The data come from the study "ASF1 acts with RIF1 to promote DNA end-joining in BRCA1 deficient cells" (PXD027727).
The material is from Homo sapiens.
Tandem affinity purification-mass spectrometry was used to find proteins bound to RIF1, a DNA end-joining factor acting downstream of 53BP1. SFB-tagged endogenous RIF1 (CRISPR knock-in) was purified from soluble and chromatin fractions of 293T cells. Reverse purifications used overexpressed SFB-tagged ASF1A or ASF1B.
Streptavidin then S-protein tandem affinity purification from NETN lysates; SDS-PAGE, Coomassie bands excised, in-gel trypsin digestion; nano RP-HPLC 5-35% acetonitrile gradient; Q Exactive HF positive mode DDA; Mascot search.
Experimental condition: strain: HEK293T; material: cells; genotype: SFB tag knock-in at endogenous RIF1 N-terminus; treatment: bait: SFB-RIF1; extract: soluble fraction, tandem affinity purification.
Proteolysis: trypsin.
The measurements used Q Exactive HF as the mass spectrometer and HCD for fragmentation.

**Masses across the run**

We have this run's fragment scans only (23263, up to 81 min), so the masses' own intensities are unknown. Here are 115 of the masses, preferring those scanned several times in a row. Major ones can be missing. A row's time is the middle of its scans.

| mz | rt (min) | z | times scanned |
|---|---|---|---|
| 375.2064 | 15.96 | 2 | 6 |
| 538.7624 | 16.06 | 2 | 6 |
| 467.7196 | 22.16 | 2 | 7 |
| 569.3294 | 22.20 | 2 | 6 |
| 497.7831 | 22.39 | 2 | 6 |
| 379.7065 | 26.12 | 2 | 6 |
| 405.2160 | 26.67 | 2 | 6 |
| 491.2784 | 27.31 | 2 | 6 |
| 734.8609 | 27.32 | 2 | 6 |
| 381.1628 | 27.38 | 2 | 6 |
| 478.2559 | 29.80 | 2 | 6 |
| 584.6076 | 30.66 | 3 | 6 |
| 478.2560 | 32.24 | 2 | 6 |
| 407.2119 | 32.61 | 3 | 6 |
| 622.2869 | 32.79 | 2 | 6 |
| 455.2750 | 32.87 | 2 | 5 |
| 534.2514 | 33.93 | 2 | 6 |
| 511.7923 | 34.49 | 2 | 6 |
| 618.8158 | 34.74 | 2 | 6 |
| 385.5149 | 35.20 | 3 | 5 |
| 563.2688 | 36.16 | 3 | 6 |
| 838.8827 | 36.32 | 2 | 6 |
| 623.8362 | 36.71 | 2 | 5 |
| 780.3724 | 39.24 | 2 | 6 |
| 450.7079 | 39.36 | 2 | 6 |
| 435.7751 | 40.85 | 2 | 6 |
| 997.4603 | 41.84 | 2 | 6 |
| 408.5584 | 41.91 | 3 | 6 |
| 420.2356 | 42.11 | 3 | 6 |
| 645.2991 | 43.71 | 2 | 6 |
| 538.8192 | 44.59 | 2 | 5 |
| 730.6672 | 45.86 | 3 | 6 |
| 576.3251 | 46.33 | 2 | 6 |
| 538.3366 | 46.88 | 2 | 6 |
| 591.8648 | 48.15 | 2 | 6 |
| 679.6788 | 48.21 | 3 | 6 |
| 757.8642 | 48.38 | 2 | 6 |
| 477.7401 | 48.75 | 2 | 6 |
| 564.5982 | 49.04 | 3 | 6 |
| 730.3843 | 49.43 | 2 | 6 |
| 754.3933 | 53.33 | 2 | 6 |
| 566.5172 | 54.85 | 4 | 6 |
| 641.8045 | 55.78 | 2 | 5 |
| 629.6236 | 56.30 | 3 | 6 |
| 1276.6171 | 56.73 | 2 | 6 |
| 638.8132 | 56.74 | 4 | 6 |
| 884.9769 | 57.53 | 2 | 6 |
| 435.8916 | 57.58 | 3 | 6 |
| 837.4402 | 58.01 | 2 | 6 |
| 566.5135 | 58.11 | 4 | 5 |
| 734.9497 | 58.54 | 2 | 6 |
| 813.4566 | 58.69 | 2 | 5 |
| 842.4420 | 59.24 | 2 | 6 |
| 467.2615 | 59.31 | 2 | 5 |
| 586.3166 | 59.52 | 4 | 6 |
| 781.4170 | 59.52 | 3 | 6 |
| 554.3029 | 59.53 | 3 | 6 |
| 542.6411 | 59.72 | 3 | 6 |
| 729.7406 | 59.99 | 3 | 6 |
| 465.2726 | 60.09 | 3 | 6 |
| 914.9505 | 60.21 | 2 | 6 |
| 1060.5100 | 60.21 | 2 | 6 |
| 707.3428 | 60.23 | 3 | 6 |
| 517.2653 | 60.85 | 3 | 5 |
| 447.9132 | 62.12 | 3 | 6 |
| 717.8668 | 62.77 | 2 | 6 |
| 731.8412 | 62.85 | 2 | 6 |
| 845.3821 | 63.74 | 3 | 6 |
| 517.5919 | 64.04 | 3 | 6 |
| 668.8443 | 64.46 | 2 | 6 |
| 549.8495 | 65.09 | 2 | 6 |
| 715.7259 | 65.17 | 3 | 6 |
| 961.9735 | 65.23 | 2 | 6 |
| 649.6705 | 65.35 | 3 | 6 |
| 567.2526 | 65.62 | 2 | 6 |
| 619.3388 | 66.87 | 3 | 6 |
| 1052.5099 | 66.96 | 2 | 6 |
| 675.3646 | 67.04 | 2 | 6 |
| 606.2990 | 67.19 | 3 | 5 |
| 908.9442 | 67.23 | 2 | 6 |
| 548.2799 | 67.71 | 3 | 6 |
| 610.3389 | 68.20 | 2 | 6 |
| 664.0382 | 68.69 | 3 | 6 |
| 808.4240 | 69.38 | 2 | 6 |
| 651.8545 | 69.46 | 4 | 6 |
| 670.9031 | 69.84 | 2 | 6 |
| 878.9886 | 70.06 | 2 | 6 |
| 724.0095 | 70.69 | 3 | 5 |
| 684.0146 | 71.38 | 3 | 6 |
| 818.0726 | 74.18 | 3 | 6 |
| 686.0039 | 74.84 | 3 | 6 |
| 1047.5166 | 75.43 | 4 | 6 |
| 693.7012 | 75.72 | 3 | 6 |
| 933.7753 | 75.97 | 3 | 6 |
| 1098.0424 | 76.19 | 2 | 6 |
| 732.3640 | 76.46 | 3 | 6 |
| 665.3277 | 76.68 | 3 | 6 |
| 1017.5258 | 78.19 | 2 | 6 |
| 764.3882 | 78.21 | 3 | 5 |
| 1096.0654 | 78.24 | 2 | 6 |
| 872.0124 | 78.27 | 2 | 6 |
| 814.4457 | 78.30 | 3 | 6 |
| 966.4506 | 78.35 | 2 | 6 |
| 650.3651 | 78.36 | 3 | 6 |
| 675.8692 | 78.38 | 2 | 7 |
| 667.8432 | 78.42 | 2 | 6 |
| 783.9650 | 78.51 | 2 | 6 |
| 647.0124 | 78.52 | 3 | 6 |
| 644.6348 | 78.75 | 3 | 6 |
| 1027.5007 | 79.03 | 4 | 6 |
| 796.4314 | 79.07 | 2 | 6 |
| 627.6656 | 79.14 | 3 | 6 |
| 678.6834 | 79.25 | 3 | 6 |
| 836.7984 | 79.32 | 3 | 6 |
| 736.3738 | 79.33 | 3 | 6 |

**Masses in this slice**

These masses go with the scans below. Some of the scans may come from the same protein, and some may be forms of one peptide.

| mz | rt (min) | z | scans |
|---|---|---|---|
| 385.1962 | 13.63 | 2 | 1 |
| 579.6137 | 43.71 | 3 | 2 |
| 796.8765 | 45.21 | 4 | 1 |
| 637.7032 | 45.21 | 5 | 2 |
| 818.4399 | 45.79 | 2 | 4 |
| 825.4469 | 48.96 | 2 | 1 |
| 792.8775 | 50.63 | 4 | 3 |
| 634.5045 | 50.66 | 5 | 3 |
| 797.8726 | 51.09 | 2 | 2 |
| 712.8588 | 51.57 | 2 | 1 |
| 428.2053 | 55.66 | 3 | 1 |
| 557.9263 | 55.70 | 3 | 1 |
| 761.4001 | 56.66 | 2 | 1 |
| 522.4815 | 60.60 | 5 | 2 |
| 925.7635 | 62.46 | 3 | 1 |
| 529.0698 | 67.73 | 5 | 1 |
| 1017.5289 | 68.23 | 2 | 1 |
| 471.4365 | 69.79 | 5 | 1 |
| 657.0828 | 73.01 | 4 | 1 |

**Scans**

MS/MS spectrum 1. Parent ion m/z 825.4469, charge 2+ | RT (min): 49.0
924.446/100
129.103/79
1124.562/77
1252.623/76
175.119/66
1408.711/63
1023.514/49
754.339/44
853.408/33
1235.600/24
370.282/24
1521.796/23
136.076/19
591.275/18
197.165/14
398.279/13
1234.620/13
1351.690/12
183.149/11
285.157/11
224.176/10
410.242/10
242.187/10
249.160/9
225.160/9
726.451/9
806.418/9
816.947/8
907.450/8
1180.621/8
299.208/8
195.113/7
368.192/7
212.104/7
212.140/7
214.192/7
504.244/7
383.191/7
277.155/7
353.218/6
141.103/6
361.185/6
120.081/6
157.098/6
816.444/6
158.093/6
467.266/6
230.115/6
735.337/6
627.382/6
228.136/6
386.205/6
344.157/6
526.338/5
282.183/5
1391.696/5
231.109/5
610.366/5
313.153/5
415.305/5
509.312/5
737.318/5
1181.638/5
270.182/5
What each peak is: 175.12 [y1], 361.19 [y3], 504.24 [y4], 591.28 [y5], 754.34 [y6], 853.41 [y7], 924.45 [y8], 1023.51 [y9], 1124.56 [y10], 1252.62 [y11], 1351.69 [y12], 1408.71 [y13], 1521.80 [y14], 242.19 [b2], 299.21 [b3], 398.28 [b4], 526.34 [b5], 627.38 [b6], 726.45 [b7], 158.09 [y1-17], 344.16 [y3-17], 737.32 [y6-17], 1234.62 [y11-18], 1235.60 [y11-17], 1391.70 [y13-17], 224.18 [b2-18], 225.16 [b2-17], 282.18 [b3-17], 509.31 [b5-17], 214.19 [a2], 370.28 [a4], 816.44 [precursor-18^2+], 129.10 [internal-GV-28], 157.10 [internal-GV], 212.10 [internal-QT-18], 228.14 [internal-VQ], 230.12 [internal-QT], 270.18 [internal-LGV], 285.16 [internal-GVQ], 386.21 [internal-GVQT], 136.08 [imm(Y)], 816.95 [precursor-18^2+ iso1]
Best match: KLGVQTVAVYSE(+14.02)ADR
Reliability: 0.90
Runners-up: n/a

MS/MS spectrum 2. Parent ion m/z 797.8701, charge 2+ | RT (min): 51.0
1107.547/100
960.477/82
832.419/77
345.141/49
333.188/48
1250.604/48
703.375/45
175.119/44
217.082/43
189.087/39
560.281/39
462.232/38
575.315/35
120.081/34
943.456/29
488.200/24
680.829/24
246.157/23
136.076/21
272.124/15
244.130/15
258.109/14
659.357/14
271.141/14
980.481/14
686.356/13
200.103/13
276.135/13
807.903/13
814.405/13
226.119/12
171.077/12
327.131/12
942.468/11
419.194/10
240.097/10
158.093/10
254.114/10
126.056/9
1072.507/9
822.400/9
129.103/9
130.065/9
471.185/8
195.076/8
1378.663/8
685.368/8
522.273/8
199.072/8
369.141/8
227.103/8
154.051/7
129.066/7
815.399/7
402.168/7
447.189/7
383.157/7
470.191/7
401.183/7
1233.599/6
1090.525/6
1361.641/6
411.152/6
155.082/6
What each peak is: 175.12 [y1], 246.16 [y2], 333.19 [y3], 462.23 [y4], 575.32 [y5], 703.38 [y6], 832.42 [y7], 960.48 [y8], 1107.55 [y9], 1250.60 [y10], 1378.66 [y11], 217.08 [b2], 345.14 [b3], 488.20 [b4], 158.09 [y1-17], 685.37 [y6-18], 814.41 [y7-18], 815.40 [y7-17], 942.47 [y8-18], 943.46 [y8-17], 1090.53 [y9-17], 1361.64 [y11-17], 680.83 [y11-18^2+], 199.07 [b2-18], 327.13 [b3-18], 470.19 [b4-18], 189.09 [a2], 240.10 [internal-EQ-18], 244.13 [internal-QE(+14.02)-28], 254.11 [internal-QE(+14.02)-18], 258.11 [internal-EQ], 272.12 [internal-QE(+14.02)], 276.14 [internal-FQ], 401.18 [internal-QE(+14.02)F-18], 419.19 [internal-QE(+14.02)F], 120.08 [imm(F)]
Best match: SEQE(+14.02)FQEQLESAR
Reliability: 0.90
Runners-up: n/a

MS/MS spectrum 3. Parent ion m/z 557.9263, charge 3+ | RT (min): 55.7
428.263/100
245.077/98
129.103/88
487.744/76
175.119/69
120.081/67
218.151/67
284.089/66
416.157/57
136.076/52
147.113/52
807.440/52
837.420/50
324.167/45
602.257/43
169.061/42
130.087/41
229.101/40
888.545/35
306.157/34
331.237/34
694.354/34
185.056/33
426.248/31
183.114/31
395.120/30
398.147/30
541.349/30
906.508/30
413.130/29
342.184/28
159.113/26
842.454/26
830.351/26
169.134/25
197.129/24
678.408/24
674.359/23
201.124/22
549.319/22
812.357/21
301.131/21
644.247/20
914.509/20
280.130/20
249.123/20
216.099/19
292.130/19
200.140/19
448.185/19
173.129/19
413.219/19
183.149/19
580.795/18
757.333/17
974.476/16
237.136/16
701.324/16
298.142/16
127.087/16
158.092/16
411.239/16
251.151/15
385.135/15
What each peak is: 147.11 [y1], 218.15 [y2], 331.24 [y3], 674.36 [y6], 837.42 [y7], 974.48 [y8], 487.74 [y8^2+], 580.80 [y10^2+], 169.06 [b2], 284.09 [b3], 413.13 [b4], 129.10 [y1-18], 130.09 [y1-17], 200.14 [y2-18], 201.12 [y2-17], 395.12 [b4-18], 385.14 [a4], 306.16 [internal-SVH-18], 324.17 [internal-SVH], 342.18 [internal-PMI], 416.16 [internal-HYD], 136.08 [imm(Y)]
Best match: (-17.03)-QGDEVSVHYDPMIAK
Reliability: 0.99
Runners-up: n/a

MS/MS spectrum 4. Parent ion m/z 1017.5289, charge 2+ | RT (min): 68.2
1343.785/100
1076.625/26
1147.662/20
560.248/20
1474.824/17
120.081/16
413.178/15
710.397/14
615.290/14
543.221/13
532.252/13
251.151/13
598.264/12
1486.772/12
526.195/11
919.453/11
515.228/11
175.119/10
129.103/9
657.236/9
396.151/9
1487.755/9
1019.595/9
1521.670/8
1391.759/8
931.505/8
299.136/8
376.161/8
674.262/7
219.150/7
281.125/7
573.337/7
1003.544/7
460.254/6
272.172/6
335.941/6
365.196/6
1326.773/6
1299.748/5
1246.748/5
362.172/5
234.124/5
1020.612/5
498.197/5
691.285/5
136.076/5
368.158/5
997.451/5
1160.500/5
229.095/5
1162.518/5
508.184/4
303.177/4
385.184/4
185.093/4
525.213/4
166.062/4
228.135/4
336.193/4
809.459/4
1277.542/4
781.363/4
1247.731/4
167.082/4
What each peak is: 175.12 [y1], 272.17 [y2], 460.25 [y4], 573.34 [y5], 710.40 [y6], 809.46 [y7], 1019.60 [y9], 1076.63 [y10], 1147.66 [y11], 1343.79 [y13], 1474.82 [y14], 185.09 [b2], 299.14 [b3], 413.18 [b4], 560.25 [b5], 691.29 [b6], 167.08 [b2-18], 281.13 [b3-18], 396.15 [b4-17], 543.22 [b5-17], 674.26 [b6-17], 997.45 [b10-18], 385.18 [a4], 532.25 [a5], 228.14 [internal-VAG], 229.10 [internal-NN], 251.15 [internal-HL], 376.16 [internal-NNF], 120.08 [imm(F)]
Best match: PSNNFMPVAGPLVHLSTPR
Reliability: 0.90
Runners-up: n/a

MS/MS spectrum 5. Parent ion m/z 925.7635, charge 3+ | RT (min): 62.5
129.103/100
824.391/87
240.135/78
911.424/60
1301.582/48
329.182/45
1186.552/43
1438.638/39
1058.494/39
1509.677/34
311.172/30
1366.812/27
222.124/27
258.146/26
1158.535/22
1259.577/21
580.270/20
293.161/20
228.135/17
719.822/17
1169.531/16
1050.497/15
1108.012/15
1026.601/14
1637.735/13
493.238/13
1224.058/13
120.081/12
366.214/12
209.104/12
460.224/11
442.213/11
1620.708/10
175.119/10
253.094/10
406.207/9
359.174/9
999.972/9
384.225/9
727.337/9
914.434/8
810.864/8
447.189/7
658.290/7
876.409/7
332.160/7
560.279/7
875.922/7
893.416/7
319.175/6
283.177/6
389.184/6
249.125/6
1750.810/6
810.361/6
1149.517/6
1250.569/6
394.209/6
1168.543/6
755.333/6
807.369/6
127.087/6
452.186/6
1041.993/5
What each peak is: 175.12 [y1], 319.18 [y3], 406.21 [y4], 493.24 [y5], 580.27 [y6], 727.34 [y7], 824.39 [y8], 911.42 [y9], 1058.49 [y10], 1186.55 [y11], 1301.58 [y12], 1438.64 [y13], 719.82 [y13^2+], 1509.68 [y14], 1637.74 [y15], 1750.81 [y16], 999.97 [y18^2+], 1050.50 [y19^2+], 1108.01 [y20^2+], 1158.54 [y21^2+], 1224.06 [y22^2+], 1259.58 [y23^2+], 258.15 [b2], 329.18 [b3], 460.22 [b4], 807.37 [y8-17], 893.42 [y9-18], 1168.54 [y11-18], 1169.53 [y11-17], 1620.71 [y15-17], 810.36 [y15-18^2+], 810.86 [y15-17^2+], 1250.57 [y23-18^2+], 240.14 [b2-18], 311.17 [b3-18], 442.21 [b4-18], 658.29 [b6-18], 209.10 [internal-AH], 249.13 [internal-TF], 253.09 [internal-HD], 332.16 [internal-FSP], 120.08 [imm(F)]
Best match: EKAMTDTFTLQAHDQFSPFSSSSGR
Reliability: 0.99
Runners-up: n/a

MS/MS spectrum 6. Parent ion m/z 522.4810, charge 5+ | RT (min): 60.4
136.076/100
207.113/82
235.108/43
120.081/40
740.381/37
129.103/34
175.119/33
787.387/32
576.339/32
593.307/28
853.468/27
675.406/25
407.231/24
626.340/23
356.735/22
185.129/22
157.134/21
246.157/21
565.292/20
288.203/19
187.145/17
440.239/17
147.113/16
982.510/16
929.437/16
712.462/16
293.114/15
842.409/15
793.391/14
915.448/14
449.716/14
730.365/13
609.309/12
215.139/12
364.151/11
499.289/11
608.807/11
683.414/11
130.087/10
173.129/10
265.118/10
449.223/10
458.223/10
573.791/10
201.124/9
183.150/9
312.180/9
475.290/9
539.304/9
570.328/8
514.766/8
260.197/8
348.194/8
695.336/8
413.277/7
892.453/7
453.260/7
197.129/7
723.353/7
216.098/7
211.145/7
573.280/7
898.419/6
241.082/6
What each peak is: 175.12 [y1], 246.16 [y2], 593.31 [y5], 730.37 [y6], 787.39 [y7], 915.45 [y8], 458.22 [y8^2+], 514.77 [y9^2+], 565.29 [y10^2+], 185.13 [b2], 570.33 [b6], 683.41 [b7], 898.42 [y8-17], 449.22 [y8-18^2+], 449.72 [y8-17^2+], 157.13 [a2], 120.08 [imm(F)]
Best match: IAAGEKIPLSQEEITLQGHAFEAR
Reliability: 0.90
Runners-up: n/a
Probable co-eluting peptide: AYIAYELNSVQHR (3+, m/z 521.93): 235.11 [b2], 312.18 [y2], 348.19 [b3], 440.24 [y3], 539.30 [y4], 626.34 [y5], 740.38 [y6], 853.47 [y7], 982.51 [y8]

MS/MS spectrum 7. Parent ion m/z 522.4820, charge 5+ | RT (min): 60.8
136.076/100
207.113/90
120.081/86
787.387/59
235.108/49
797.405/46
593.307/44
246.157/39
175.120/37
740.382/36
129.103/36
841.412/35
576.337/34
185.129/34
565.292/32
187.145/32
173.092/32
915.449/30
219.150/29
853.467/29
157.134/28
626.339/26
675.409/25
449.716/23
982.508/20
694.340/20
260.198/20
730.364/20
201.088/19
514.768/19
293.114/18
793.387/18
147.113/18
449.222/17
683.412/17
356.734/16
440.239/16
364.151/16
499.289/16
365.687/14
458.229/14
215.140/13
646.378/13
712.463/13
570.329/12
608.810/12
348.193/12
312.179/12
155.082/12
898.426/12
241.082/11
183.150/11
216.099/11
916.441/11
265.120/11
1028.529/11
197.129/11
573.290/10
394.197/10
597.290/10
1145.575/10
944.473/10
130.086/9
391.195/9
Same precursor as scan 6 and at about the same time. Shared peaks include scan 6's y2, y5, y6, y7, y8, y8^2+, y9^2+ and y10^2+.
What each peak is: 175.12 [y1], 246.16 [y2], 593.31 [y5], 730.36 [y6], 365.69 [y6^2+], 787.39 [y7], 394.20 [y7^2+], 915.45 [y8], 458.23 [y8^2+], 1028.53 [y9], 514.77 [y9^2+], 565.29 [y10^2+], 185.13 [b2], 570.33 [b6], 683.41 [b7], 898.43 [y8-17], 449.22 [y8-18^2+], 449.72 [y8-17^2+], 157.13 [a2], 120.08 [imm(F)]
Best match: IAAGEKIPLSQEEITLQGHAFEAR
Reliability: 0.90
Runners-up: n/a
Probable co-eluting peptide: AYIAYELNSVQHR (3+, m/z 521.94): 235.11 [b2], 312.18 [y2], 348.19 [b3], 440.24 [y3], 626.34 [y5], 740.38 [y6], 853.47 [y7], 982.51 [y8], 1145.58 [y9]

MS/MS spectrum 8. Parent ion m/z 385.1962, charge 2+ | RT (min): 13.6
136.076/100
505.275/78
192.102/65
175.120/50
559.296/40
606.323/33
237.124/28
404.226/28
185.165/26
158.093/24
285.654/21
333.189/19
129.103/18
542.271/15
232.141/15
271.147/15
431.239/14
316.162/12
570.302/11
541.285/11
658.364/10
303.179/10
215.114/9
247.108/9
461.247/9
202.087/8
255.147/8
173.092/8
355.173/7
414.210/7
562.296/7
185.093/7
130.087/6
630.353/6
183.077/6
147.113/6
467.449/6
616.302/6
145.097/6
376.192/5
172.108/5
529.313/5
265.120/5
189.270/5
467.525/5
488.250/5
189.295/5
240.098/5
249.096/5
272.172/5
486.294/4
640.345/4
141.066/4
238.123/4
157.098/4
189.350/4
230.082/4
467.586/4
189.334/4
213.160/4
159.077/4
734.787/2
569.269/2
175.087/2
What each peak is: 175.12 [y1], 232.14 [y2], 333.19 [y3], 404.23 [y4], 505.28 [y5], 606.32 [y6], 265.12 [b2], 158.09 [y1-17], 215.11 [y2-17], 316.16 [y3-17], 488.25 [y5-17], 247.11 [b2-18], 237.12 [a2], 376.19 [precursor-18^2+], 141.07 [internal-TG-18], 145.10 [internal-TA-28], 159.08 [internal-TG], 173.09 [internal-TA], 136.08 [imm(Y)]
Best match: YTTATGR
Reliability: 0.99
Runners-up: n/a

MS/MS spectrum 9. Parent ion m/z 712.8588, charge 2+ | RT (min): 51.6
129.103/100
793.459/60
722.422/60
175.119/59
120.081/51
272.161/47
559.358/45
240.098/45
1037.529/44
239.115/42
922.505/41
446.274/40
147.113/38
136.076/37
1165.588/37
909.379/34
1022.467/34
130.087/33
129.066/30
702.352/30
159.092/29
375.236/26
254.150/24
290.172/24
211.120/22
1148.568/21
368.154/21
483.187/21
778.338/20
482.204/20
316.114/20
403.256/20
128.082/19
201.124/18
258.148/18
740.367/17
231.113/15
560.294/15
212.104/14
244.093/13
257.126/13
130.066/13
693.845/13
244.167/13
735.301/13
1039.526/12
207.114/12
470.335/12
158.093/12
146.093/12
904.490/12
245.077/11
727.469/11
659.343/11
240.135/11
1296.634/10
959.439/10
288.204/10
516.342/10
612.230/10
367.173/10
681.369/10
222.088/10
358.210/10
What each peak is: 147.11 [y1], 290.17 [y2], 403.26 [y3], 516.34 [y4], 778.34 [b7], 909.38 [b8], 1022.47 [b9], 129.10 [y1-18], 130.09 [y1-17], 272.16 [y2-18], 120.08 [imm(F)]
Best match: KSFNDDAMLIE(+14.02)K
Reliability: 0.90
Runners-up: n/a

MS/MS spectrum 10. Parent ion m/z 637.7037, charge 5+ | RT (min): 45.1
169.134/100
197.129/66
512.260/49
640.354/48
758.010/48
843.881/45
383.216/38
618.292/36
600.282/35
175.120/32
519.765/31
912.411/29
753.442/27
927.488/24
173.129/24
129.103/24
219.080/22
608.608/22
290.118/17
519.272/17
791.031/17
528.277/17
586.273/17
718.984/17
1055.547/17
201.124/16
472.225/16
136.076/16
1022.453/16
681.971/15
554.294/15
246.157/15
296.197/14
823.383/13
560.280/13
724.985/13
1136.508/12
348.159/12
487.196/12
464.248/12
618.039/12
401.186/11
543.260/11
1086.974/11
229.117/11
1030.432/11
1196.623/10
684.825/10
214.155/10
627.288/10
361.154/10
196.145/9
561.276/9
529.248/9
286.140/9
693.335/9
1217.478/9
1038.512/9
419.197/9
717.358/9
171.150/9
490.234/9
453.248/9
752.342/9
What each peak is: 175.12 [y1], 246.16 [y2], 383.22 [y3], 512.26 [y4], 640.35 [y5], 753.44 [y6], 927.49 [y7], 464.25 [y7^2+], 1055.55 [y8], 528.28 [y8^2+], 693.34 [y11^2+], 843.88 [y14^2+], 912.41 [y15^2+], 608.61 [y15^3+], 1022.45 [y17^2+], 681.97 [y17^3+], 1086.97 [y18^2+], 724.99 [y18^3+], 1136.51 [y19^2+], 758.01 [y19^3+], 791.03 [y20^3+], 823.38 [y21^3+], 201.12 [b2], 348.16 [b3], 419.20 [b4], 490.23 [b5], 561.28 [b6], 618.29 [b7], 717.36 [b8], 1038.51 [y8-17], 519.27 [y8-18^2+], 519.77 [y8-17^2+], 684.83 [y11-17^2+], 401.19 [b4-18], 472.23 [b5-18], 543.26 [b6-18], 554.29 [b7-64], 600.28 [b7-18], 173.13 [a2], 169.13 [internal-VP-28], 197.13 [internal-VP], 219.08 [internal-M[+15.9949]A], 229.12 [internal-VE], 286.14 [internal-VEG], 290.12 [internal-M[+15.9949]AA], 296.20 [internal-VPV], 361.15 [internal-M[+15.9949]AAA], 487.20 [internal-EGYH], 136.08 [imm(Y)]
Best match: SIM[+15.9949]AAAGVPVVEGYHGEDQSDQC[+71.0371]LKEHAR
Reliability: 0.90
Runners-up: n/a

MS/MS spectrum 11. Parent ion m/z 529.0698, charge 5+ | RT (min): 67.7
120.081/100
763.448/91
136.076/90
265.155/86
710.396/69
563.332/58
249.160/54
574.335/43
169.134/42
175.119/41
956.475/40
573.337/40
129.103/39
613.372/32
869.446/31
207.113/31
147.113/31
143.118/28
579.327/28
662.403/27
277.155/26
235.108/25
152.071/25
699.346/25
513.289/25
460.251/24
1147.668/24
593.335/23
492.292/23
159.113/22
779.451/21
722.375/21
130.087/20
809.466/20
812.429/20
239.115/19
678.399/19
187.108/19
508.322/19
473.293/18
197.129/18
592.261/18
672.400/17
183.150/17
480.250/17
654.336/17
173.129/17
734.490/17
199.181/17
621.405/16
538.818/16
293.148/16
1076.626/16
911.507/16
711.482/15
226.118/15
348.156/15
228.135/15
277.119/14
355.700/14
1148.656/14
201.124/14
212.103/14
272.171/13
Relative to scan 4, the neutral mass is about 607.27 Da heavier. Recurring here: that scan's y1, y2, y4, y5, y6, y7, y10 and y11.
What each peak is: 175.12 [y1], 272.17 [y2], 460.25 [y4], 573.34 [y5], 710.40 [y6], 355.70 [y6^2+], 809.47 [y7], 1076.63 [y10], 538.82 [y10^2+], 1147.67 [y11], 574.34 [y11^2+], 672.40 [y13^2+], 722.38 [y20^3+], 277.16 [b2], 592.26 [b5], 249.16 [a2], 226.12 [internal-AGP], 228.14 [internal-VAG], 120.08 [imm(F)], 136.08 [imm(Y)]
Best match: IYAEDPSNNFM(+15.99)PVAGPLVHLSTPR
Reliability: 0.99
Runners-up: n/a

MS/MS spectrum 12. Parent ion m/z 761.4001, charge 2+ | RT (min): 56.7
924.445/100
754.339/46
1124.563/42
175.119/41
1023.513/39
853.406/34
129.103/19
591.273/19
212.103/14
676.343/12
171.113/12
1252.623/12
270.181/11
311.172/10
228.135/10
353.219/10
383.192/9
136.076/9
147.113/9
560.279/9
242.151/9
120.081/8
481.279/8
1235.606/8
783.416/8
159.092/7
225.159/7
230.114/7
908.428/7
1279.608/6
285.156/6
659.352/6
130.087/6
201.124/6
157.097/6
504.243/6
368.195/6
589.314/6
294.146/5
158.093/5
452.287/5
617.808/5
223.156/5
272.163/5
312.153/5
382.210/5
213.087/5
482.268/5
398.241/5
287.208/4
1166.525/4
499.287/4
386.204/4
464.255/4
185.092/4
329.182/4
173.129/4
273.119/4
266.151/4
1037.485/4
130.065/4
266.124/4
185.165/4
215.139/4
Relative to scan 1, this peptide measures about 128.09 Da lighter. The peaks in common include scan 1's y4, y5, y6, y7, y8, y9, y10 and y11. Moved by the same mass: scan 1's b3 to 171.11 (b2 here), b4 to 270.18 (b3 here), b5 to 398.24 (b4 here), b6 to 499.29 (b5 here).
What each peak is: 175.12 [y1], 504.24 [y4], 591.27 [y5], 754.34 [y6], 853.41 [y7], 924.45 [y8], 1023.51 [y9], 1124.56 [y10], 1252.62 [y11], 676.34 [y12^2+], 171.11 [b2], 270.18 [b3], 398.24 [b4], 499.29 [b5], 158.09 [y1-17], 273.12 [y2-17], 617.81 [y11-18^2+], 481.28 [b5-18], 129.10 [internal-GV-28], 157.10 [internal-GV], 173.13 [internal-TV-28], 201.12 [internal-TV], 212.10 [internal-QT-18], 228.14 [internal-VQ], 230.11 [internal-QT], 272.16 [internal-TVA], 285.16 [internal-GVQ], 311.17 [internal-VQT-18], 329.18 [internal-VQT], 386.20 [internal-GVQT], 136.08 [imm(Y)]
Best match: LGVQTVAVYSE(+14.02)ADR
Reliability: 0.85
Runners-up: n/a

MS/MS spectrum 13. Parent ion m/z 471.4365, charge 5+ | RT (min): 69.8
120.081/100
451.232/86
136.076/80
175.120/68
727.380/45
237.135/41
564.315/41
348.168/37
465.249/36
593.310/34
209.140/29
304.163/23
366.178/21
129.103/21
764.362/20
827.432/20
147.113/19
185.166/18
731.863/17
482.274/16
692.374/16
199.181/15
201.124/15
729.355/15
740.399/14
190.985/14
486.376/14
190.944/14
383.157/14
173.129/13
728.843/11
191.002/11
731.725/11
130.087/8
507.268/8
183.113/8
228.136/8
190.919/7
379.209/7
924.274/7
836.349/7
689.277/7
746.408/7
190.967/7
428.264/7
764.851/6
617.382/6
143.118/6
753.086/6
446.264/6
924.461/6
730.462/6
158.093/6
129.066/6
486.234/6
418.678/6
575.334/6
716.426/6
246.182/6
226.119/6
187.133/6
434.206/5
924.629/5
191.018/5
What each peak is: 175.12 [y1], 304.16 [y2], 451.23 [y3], 226.12 [y3^2+], 564.32 [y4], 727.38 [y5], 729.36 [y12^2+], 237.14 [b2], 366.18 [b3], 465.25 [b4], 593.31 [b5], 692.37 [b6], 728.84 [b13^2+], 486.23 [b13^3+], 764.36 [b14^2+], 158.09 [y1-17], 434.21 [y3-17], 348.17 [b3-18], 209.14 [a2], 228.14 [internal-VQ], 120.08 [imm(F)], 136.08 [imm(Y)]
Best match: HVEVQVFGDHHGNAVYLFER
Reliability: 0.99
Runners-up: n/a

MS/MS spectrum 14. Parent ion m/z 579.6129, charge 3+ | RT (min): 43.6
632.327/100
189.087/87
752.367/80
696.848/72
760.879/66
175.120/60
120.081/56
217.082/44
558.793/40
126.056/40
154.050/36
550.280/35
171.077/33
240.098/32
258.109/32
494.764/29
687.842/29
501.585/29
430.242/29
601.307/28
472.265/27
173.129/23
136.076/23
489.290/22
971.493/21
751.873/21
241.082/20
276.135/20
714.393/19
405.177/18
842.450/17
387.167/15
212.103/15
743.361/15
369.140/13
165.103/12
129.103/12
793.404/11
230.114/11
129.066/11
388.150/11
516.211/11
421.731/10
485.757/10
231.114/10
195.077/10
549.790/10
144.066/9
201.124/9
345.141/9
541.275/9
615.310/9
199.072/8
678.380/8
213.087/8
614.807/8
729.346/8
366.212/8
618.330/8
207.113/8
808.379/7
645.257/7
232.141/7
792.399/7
Relative to scan 2, the neutral mass is about 142.09 Da heavier. Shared peaks include scan 2's b2, b3 and y1.
What each peak is: 175.12 [y1], 489.29 [y4], 618.33 [y5], 366.21 [y6^2+], 430.24 [y7^2+], 494.76 [y8^2+], 558.79 [y9^2+], 632.33 [y10^2+], 696.85 [y11^2+], 760.88 [y12^2+], 217.08 [b2], 345.14 [b3], 472.27 [y4-17], 601.31 [y5-17], 714.39 [y6-17], 842.45 [y7-17], 421.73 [y7-17^2+], 971.49 [y8-17], 485.76 [y8-18^2+], 549.79 [y9-18^2+], 550.28 [y9-17^2+], 687.84 [y11-18^2+], 751.87 [y12-18^2+], 752.37 [y12-17^2+], 199.07 [b2-18], 189.09 [a2], 230.11 [internal-EQ-28], 240.10 [internal-EQ-18], 258.11 [internal-EQ], 276.14 [internal-FQ], 387.17 [internal-QEF-18], 405.18 [internal-QEF], 120.08 [imm(F)]
Best match: SEQEFQEQLESARR
Reliability: 0.99
Runners-up: n/a

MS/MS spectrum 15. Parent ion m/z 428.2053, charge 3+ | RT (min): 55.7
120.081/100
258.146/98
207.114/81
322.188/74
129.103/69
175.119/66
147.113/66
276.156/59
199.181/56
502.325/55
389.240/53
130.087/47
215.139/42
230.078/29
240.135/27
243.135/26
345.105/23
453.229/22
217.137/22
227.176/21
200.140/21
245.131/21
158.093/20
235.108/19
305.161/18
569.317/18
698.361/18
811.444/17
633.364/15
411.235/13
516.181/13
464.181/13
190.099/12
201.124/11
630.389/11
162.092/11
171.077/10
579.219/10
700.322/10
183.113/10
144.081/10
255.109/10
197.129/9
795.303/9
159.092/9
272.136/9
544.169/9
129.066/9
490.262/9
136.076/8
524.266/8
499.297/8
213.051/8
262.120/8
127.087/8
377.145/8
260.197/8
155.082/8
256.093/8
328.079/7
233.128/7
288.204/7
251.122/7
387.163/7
What each peak is: 147.11 [y1], 276.16 [y2], 389.24 [y3], 502.33 [y4], 633.36 [y5], 235.11 [b2], 464.18 [b4], 129.10 [y1-18], 130.09 [y1-17], 258.15 [y2-18], 207.11 [a2], 345.11 [internal-NDD], 377.15 [internal-FND], 120.08 [imm(F)]
Best match: SFNDDAMLIEK
Reliability: 0.99
Runners-up: n/a

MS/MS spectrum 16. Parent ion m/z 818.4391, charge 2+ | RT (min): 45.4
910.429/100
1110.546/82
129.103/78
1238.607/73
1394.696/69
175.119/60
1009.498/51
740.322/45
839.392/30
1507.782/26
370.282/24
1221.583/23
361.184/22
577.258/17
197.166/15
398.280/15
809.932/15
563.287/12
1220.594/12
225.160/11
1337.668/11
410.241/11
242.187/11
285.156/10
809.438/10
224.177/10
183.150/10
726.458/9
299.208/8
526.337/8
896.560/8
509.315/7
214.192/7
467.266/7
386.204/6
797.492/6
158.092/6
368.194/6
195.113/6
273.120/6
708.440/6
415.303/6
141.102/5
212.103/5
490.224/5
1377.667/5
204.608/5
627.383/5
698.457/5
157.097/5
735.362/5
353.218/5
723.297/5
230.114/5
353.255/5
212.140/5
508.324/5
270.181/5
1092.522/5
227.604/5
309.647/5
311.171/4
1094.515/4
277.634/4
Compared with scan 1, the neutral mass is about 14.02 Da lighter. Shared peaks include scan 1's b2, b3, b4, b5, b6, b7, y1 and y3. Shifted by that mass: scan 1's y4 to 490.22, y5 to 577.26, y6 to 740.32, y7 to 839.39, y8 to 910.43.
What each peak is: 175.12 [y1], 361.18 [y3], 490.22 [y4], 577.26 [y5], 740.32 [y6], 839.39 [y7], 910.43 [y8], 1009.50 [y9], 1110.55 [y10], 1238.61 [y11], 1337.67 [y12], 1394.70 [y13], 1507.78 [y14], 242.19 [b2], 299.21 [b3], 398.28 [b4], 526.34 [b5], 627.38 [b6], 726.46 [b7], 797.49 [b8], 896.56 [b9], 158.09 [y1-17], 273.12 [y2-17], 723.30 [y6-17], 1220.59 [y11-18], 1221.58 [y11-17], 1377.67 [y13-17], 224.18 [b2-18], 225.16 [b2-17], 508.32 [b5-18], 509.32 [b5-17], 708.44 [b7-18], 214.19 [a2], 370.28 [a4], 698.46 [a7], 809.44 [precursor-18^2+], 809.93 [precursor-17^2+], 129.10 [internal-GV-28], 157.10 [internal-GV], 212.10 [internal-QT-18], 230.11 [internal-QT], 270.18 [internal-LGV], 285.16 [internal-GVQ], 386.20 [internal-GVQT]
Best match: KLGVQTVAVYSEADR
Reliability: 0.99
Runners-up: n/a

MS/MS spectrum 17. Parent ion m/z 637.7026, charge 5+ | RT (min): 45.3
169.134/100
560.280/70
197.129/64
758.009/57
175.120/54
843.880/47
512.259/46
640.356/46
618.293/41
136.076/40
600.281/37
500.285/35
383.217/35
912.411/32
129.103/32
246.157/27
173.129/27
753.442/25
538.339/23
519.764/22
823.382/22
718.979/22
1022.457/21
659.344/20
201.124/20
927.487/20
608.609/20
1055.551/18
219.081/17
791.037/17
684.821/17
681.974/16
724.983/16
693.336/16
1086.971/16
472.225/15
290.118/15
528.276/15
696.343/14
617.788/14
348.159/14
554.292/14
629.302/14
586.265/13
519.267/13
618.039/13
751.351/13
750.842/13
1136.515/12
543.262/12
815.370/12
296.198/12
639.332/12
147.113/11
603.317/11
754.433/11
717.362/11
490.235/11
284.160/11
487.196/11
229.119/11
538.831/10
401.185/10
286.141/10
The same precursor as scan 10 and at about the same time. The peaks in common include that scan's y17^2+, y17^3+, y18^2+, y18^3+, y19^2+, y19^3+, y20^3+ and y21^3+.
What each peak is: 175.12 [y1], 246.16 [y2], 383.22 [y3], 512.26 [y4], 640.36 [y5], 753.44 [y6], 927.49 [y7], 1055.55 [y8], 528.28 [y8^2+], 629.30 [y10^2+], 693.34 [y11^2+], 815.37 [y13^2+], 843.88 [y14^2+], 912.41 [y15^2+], 608.61 [y15^3+], 1022.46 [y17^2+], 681.97 [y17^3+], 1086.97 [y18^2+], 724.98 [y18^3+], 1136.52 [y19^2+], 758.01 [y19^3+], 791.04 [y20^3+], 823.38 [y21^3+], 201.12 [b2], 348.16 [b3], 490.24 [b5], 618.29 [b7], 717.36 [b8], 519.27 [y8-18^2+], 519.76 [y8-17^2+], 684.82 [y11-17^2+], 284.16 [b3-64], 401.19 [b4-18], 472.23 [b5-18], 543.26 [b6-18], 554.29 [b7-64], 600.28 [b7-18], 173.13 [a2], 169.13 [internal-VP-28], 197.13 [internal-VP], 219.08 [internal-M[+15.9949]A], 229.12 [internal-VE], 286.14 [internal-VEG], 290.12 [internal-M[+15.9949]AA], 296.20 [internal-VPV], 487.20 [internal-EGYH], 136.08 [imm(Y)]
Best match: SIM[+15.9949]AAAGVPVVEGYHGEDQSDQC[+71.0371]LKEHAR
Reliability: 0.90
Runners-up: n/a

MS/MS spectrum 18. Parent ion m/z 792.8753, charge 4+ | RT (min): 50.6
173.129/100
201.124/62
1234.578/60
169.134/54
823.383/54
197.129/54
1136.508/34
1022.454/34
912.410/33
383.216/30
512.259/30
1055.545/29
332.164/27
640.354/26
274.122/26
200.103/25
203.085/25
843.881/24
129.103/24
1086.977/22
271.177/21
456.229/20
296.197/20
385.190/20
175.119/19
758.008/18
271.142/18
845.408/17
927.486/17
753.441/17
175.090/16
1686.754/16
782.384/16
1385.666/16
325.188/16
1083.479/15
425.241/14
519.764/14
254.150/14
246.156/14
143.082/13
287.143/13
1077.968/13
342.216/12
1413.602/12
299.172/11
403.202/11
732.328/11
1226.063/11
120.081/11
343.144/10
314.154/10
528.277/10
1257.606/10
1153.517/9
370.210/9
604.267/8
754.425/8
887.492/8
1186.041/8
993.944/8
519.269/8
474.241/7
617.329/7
Compared with scan 17, this peptide measures about 16.00 Da lighter. Recurring here: scan 17's y8^2+, y14^2+, y15^2+, y17^2+, y18^2+, y19^2+, y19^3+ and y21^3+. Moved by the same mass: that scan's b5 to 474.24.
What each peak is: 175.12 [y1], 246.16 [y2], 383.22 [y3], 512.26 [y4], 640.35 [y5], 753.44 [y6], 927.49 [y7], 1055.55 [y8], 528.28 [y8^2+], 1257.61 [y10], 1385.67 [y11], 1686.75 [y14], 843.88 [y14^2+], 912.41 [y15^2+], 993.94 [y16^2+], 1022.45 [y17^2+], 1086.98 [y18^2+], 1136.51 [y19^2+], 758.01 [y19^3+], 1186.04 [y20^2+], 1234.58 [y21^2+], 823.38 [y21^3+], 201.12 [b2], 332.16 [b3], 403.20 [b4], 474.24 [b5], 519.27 [y8-18^2+], 519.76 [y8-17^2+], 1077.97 [y18-18^2+], 1226.06 [y21-17^2+], 314.15 [b3-18], 385.19 [b4-18], 456.23 [b5-18], 173.13 [a2], 143.08 [internal-AA], 169.13 [internal-VP-28], 175.09 [internal-MA-28], 197.13 [internal-VP], 200.10 [internal-AAG], 203.09 [internal-MA], 254.15 [internal-GVP], 271.14 [internal-AAAG], 274.12 [internal-MAA], 296.20 [internal-VPV], 299.17 [internal-AAGV], 325.19 [internal-AGVP], 425.24 [internal-PVVE]
Best match: SIMAAAGVPVVEGYHGEDQSDQC[+71.0371]LKEHAR
Reliability: 0.90
Runners-up: n/a

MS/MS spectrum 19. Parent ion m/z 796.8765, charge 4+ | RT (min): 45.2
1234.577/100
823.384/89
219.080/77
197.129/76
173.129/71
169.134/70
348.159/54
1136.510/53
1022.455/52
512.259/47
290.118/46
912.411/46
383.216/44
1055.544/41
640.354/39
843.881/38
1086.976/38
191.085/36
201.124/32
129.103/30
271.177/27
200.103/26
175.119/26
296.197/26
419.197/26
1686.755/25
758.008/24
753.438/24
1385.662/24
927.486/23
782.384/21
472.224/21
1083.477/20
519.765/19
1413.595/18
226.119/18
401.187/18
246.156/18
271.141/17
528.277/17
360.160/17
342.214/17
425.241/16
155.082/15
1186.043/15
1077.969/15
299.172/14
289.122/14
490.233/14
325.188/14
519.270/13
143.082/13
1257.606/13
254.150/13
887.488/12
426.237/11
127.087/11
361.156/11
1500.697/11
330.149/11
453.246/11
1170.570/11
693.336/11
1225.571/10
The same neutral mass as scan 17, in a different charge state and at about the same time. The peaks in common include that scan's y11^2+, y14^2+, y15^2+, y17^2+, y18^2+, y19^2+, y19^3+ and y21^3+.
What each peak is: 175.12 [y1], 246.16 [y2], 383.22 [y3], 512.26 [y4], 640.35 [y5], 753.44 [y6], 927.49 [y7], 1055.54 [y8], 528.28 [y8^2+], 1170.57 [y9], 1257.61 [y10], 1385.66 [y11], 693.34 [y11^2+], 1500.70 [y12], 1686.76 [y14], 843.88 [y14^2+], 912.41 [y15^2+], 1022.46 [y17^2+], 1086.98 [y18^2+], 1136.51 [y19^2+], 758.01 [y19^3+], 1186.04 [y20^2+], 1234.58 [y21^2+], 823.38 [y21^3+], 201.12 [b2], 348.16 [b3], 419.20 [b4], 490.23 [b5], 519.27 [y8-18^2+], 519.77 [y8-17^2+], 1077.97 [y18-18^2+], 1225.57 [y21-18^2+], 330.15 [b3-18], 401.19 [b4-18], 426.24 [b5-64], 472.22 [b5-18], 173.13 [a2], 143.08 [internal-AA], 169.13 [internal-VP-28], 191.09 [internal-M[+15.9949]A-28], 197.13 [internal-VP], 200.10 [internal-AAG], 219.08 [internal-M[+15.9949]A], 254.15 [internal-GVP], 271.14 [internal-AAAG], 290.12 [internal-M[+15.9949]AA], 296.20 [internal-VPV], 299.17 [internal-AAGV], 325.19 [internal-AGVP], 361.16 [internal-M[+15.9949]AAA], 425.24 [internal-PVVE]
Best match: SIM[+15.9949]AAAGVPVVEGYHGEDQSDQC[+71.0371]LKEHAR
Reliability: 0.90
Runners-up: n/a

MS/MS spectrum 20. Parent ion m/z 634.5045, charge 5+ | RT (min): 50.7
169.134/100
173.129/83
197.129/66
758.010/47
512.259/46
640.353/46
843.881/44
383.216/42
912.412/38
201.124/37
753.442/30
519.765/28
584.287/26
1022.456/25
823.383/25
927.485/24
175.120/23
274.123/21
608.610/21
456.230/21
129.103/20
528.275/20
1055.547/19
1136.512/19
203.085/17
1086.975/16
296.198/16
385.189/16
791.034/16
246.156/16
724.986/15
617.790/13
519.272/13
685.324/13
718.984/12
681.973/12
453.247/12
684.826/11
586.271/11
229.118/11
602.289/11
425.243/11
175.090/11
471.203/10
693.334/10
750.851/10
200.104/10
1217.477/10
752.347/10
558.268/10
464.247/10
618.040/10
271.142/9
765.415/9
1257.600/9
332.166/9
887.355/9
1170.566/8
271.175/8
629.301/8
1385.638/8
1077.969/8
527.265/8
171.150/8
Same neutral mass as scan 18, at another charge and at about the same time. Shared peaks include that scan's y10, y14^2+, y15^2+, y17^2+, y18^2+, y19^2+, y19^3+ and y21^3+.
What each peak is: 175.12 [y1], 246.16 [y2], 383.22 [y3], 512.26 [y4], 640.35 [y5], 753.44 [y6], 927.49 [y7], 464.25 [y7^2+], 1055.55 [y8], 528.28 [y8^2+], 1170.57 [y9], 1257.60 [y10], 629.30 [y10^2+], 693.33 [y11^2+], 750.85 [y12^2+], 843.88 [y14^2+], 912.41 [y15^2+], 608.61 [y15^3+], 1022.46 [y17^2+], 681.97 [y17^3+], 1086.98 [y18^2+], 724.99 [y18^3+], 1136.51 [y19^2+], 758.01 [y19^3+], 791.03 [y20^3+], 823.38 [y21^3+], 201.12 [b2], 332.17 [b3], 519.27 [y8-18^2+], 519.77 [y8-17^2+], 684.83 [y11-17^2+], 1077.97 [y18-18^2+], 385.19 [b4-18], 456.23 [b5-18], 527.27 [b6-18], 584.29 [b7-18], 173.13 [a2], 169.13 [internal-VP-28], 175.09 [internal-MA-28], 197.13 [internal-VP], 200.10 [internal-AAG], 203.09 [internal-MA], 229.12 [internal-VE], 271.14 [internal-AAAG], 274.12 [internal-MAA], 296.20 [internal-VPV], 425.24 [internal-PVVE], 685.32 [y11-17^2+ iso1]
Best match: SIMAAAGVPVVEGYHGEDQSDQC[+71.0371]LKEHAR
Reliability: 0.90
Runners-up: n/a

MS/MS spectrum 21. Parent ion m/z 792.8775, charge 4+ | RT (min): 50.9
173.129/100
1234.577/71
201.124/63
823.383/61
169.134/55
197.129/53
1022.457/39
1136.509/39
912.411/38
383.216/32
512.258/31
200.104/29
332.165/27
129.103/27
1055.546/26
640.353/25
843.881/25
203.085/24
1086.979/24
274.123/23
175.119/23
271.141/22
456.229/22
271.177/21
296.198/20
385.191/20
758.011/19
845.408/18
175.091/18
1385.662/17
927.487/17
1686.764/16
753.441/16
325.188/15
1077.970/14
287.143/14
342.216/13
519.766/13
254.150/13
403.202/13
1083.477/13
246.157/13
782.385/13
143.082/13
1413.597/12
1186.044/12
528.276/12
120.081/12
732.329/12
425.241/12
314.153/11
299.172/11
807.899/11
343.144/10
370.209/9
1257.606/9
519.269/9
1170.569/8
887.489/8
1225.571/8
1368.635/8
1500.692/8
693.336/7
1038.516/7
The same neutral mass as scan 20, at another charge and at about the same time. Recurring here: that scan's y11^2+, y14^2+, y15^2+, y17^2+, y18^2+, y19^2+, y19^3+ and y21^3+.
What each peak is: 175.12 [y1], 246.16 [y2], 383.22 [y3], 512.26 [y4], 640.35 [y5], 753.44 [y6], 927.49 [y7], 1055.55 [y8], 528.28 [y8^2+], 1170.57 [y9], 1257.61 [y10], 1385.66 [y11], 693.34 [y11^2+], 1500.69 [y12], 1686.76 [y14], 843.88 [y14^2+], 912.41 [y15^2+], 1022.46 [y17^2+], 1086.98 [y18^2+], 1136.51 [y19^2+], 758.01 [y19^3+], 1186.04 [y20^2+], 1234.58 [y21^2+], 823.38 [y21^3+], 201.12 [b2], 332.17 [b3], 403.20 [b4], 1038.52 [y8-17], 519.27 [y8-18^2+], 519.77 [y8-17^2+], 1368.64 [y11-17], 1077.97 [y18-18^2+], 1225.57 [y21-18^2+], 314.15 [b3-18], 385.19 [b4-18], 456.23 [b5-18], 173.13 [a2], 143.08 [internal-AA], 169.13 [internal-VP-28], 175.09 [internal-MA-28], 197.13 [internal-VP], 200.10 [internal-AAG], 203.09 [internal-MA], 254.15 [internal-GVP], 271.14 [internal-AAAG], 274.12 [internal-MAA], 296.20 [internal-VPV], 299.17 [internal-AAGV], 325.19 [internal-AGVP], 425.24 [internal-PVVE]
Best match: SIMAAAGVPVVEGYHGEDQSDQC[+71.0371]LKEHAR
Reliability: 0.90
Runners-up: n/a

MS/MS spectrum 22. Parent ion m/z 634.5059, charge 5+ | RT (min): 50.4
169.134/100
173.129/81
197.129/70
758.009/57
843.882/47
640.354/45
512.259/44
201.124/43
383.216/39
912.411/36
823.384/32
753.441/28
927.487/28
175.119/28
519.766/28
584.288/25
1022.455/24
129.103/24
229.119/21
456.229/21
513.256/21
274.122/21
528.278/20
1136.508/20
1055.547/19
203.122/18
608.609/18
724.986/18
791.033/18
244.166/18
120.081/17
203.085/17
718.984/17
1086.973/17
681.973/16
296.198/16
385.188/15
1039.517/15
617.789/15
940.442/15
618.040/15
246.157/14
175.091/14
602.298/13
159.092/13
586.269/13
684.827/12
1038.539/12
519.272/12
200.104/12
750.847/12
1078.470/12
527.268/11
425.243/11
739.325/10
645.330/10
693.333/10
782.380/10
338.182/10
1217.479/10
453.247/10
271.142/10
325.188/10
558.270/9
The same precursor as scan 20 and at about the same time. The peaks in common include scan 20's y17^2+, y17^3+, y18^2+, y18^3+, y19^2+, y19^3+, y20^3+ and y21^3+.
What each peak is: 175.12 [y1], 246.16 [y2], 383.22 [y3], 512.26 [y4], 640.35 [y5], 753.44 [y6], 927.49 [y7], 1055.55 [y8], 528.28 [y8^2+], 693.33 [y11^2+], 750.85 [y12^2+], 843.88 [y14^2+], 912.41 [y15^2+], 608.61 [y15^3+], 1022.46 [y17^2+], 681.97 [y17^3+], 1086.97 [y18^2+], 724.99 [y18^3+], 1136.51 [y19^2+], 758.01 [y19^3+], 791.03 [y20^3+], 823.38 [y21^3+], 201.12 [b2], 602.30 [b7], 519.27 [y8-18^2+], 519.77 [y8-17^2+], 684.83 [y11-17^2+], 1078.47 [y18-17^2+], 385.19 [b4-18], 456.23 [b5-18], 527.27 [b6-18], 584.29 [b7-18], 173.13 [a2], 169.13 [internal-VP-28], 175.09 [internal-MA-28], 197.13 [internal-VP], 200.10 [internal-AAG], 203.09 [internal-MA], 229.12 [internal-VE], 271.14 [internal-AAAG], 274.12 [internal-MAA], 296.20 [internal-VPV], 325.19 [internal-AGVP], 425.24 [internal-PVVE], 645.33 [internal-PVVEGY]
Best match: SIMAAAGVPVVEGYHGEDQSDQC[+71.0371]LKEHAR
Reliability: 0.90
Runners-up: n/a

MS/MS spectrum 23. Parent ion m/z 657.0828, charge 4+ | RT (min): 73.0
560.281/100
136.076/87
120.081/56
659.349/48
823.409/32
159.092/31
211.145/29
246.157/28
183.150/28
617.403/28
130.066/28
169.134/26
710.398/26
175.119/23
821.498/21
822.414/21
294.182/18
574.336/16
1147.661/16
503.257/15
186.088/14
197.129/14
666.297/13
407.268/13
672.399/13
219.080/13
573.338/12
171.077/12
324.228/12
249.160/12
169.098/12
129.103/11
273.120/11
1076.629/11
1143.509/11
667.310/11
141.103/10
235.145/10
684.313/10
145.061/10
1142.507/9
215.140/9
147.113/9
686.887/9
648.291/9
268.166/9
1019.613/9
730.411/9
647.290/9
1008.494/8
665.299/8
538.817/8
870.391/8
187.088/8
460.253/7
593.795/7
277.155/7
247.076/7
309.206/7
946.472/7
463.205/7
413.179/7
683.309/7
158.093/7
Compared with scan 11, the neutral mass is about 16.01 Da lighter. Recurring here: that scan's y4, y5, y6, y10, y10^2+, y11, y11^2+ and y13^2+.
What each peak is: 175.12 [y1], 460.25 [y4], 573.34 [y5], 710.40 [y6], 1019.61 [y9], 1076.63 [y10], 538.82 [y10^2+], 1147.66 [y11], 574.34 [y11^2+], 672.40 [y13^2+], 277.16 [b2], 158.09 [y1-17], 249.16 [a2], 268.17 [internal-PVA], 413.18 [internal-PSNN], 120.08 [imm(F)], 136.08 [imm(Y)]
Best match: IYAEDPSNNFMPVAGPLVHLSTPR
Reliability: 0.90
Runners-up: n/a

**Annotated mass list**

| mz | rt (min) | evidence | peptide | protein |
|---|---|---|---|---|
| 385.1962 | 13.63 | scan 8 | YTTATGR | MCCC1 |
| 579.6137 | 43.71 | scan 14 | SEQEFQEQLESARR | MCCC1 |
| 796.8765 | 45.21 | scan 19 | SIM[+15.9949]AAAGVPVVEGYHGEDQSDQC[+71.0371]LKEHAR | MCCC1 |
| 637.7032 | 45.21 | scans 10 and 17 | SIM[+15.9949]AAAGVPVVEGYHGEDQSDQC[+71.0371]LKEHAR | MCCC1 |
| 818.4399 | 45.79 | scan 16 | KLGVQTVAVYSEADR | MCCC1 |
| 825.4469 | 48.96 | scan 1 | KLGVQTVAVYSE(+14.02)ADR | MCCC1 |
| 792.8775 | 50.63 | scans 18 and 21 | SIMAAAGVPVVEGYHGEDQSDQC[+71.0371]LKEHAR | MCCC1 |
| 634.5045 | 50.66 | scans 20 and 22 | SIMAAAGVPVVEGYHGEDQSDQC[+71.0371]LKEHAR | MCCC1 |
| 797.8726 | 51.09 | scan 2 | SEQE(+14.02)FQEQLESAR | MCCC1 |
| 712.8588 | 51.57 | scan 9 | KSFNDDAMLIE(+14.02)K | MCCC1 |
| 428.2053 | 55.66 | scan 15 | SFNDDAMLIEK | MCCC1 |
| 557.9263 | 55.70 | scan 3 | (-17.03)-QGDEVSVHYDPMIAK | MCCC1 |
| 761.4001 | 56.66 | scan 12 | LGVQTVAVYSE(+14.02)ADR | MCCC1 |
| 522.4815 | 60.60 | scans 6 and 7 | IAAGEKIPLSQEEITLQGHAFEAR | MCCC1 |
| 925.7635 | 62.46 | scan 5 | EKAMTDTFTLQAHDQFSPFSSSSGR | MCCC1 |
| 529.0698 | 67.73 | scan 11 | IYAEDPSNNFM(+15.99)PVAGPLVHLSTPR | MCCC1 |
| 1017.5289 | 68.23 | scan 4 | PSNNFMPVAGPLVHLSTPR | MCCC1 |
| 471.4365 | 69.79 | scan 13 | HVEVQVFGDHHGNAVYLFER | MCCC1 |
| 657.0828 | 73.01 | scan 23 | IYAEDPSNNFMPVAGPLVHLSTPR | MCCC1 |

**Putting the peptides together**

- Scans 1, 2, 3, 4, 5, 6, 7, 8, 9, 10, 11, 12, 13, 14, 15, 16, 17, 18, 19, 20, 21, 22 and 23: 14 peptides of Methylcrotonoyl-CoA carboxylase subunit alpha, mitochondrial (MCCC1, Q96RQ3). These scans cover residues 41-47, 70-84, 168-196, 220-233, 237-248, 255-274, 362-409, 422-436 and 519-543 of its 725 residues.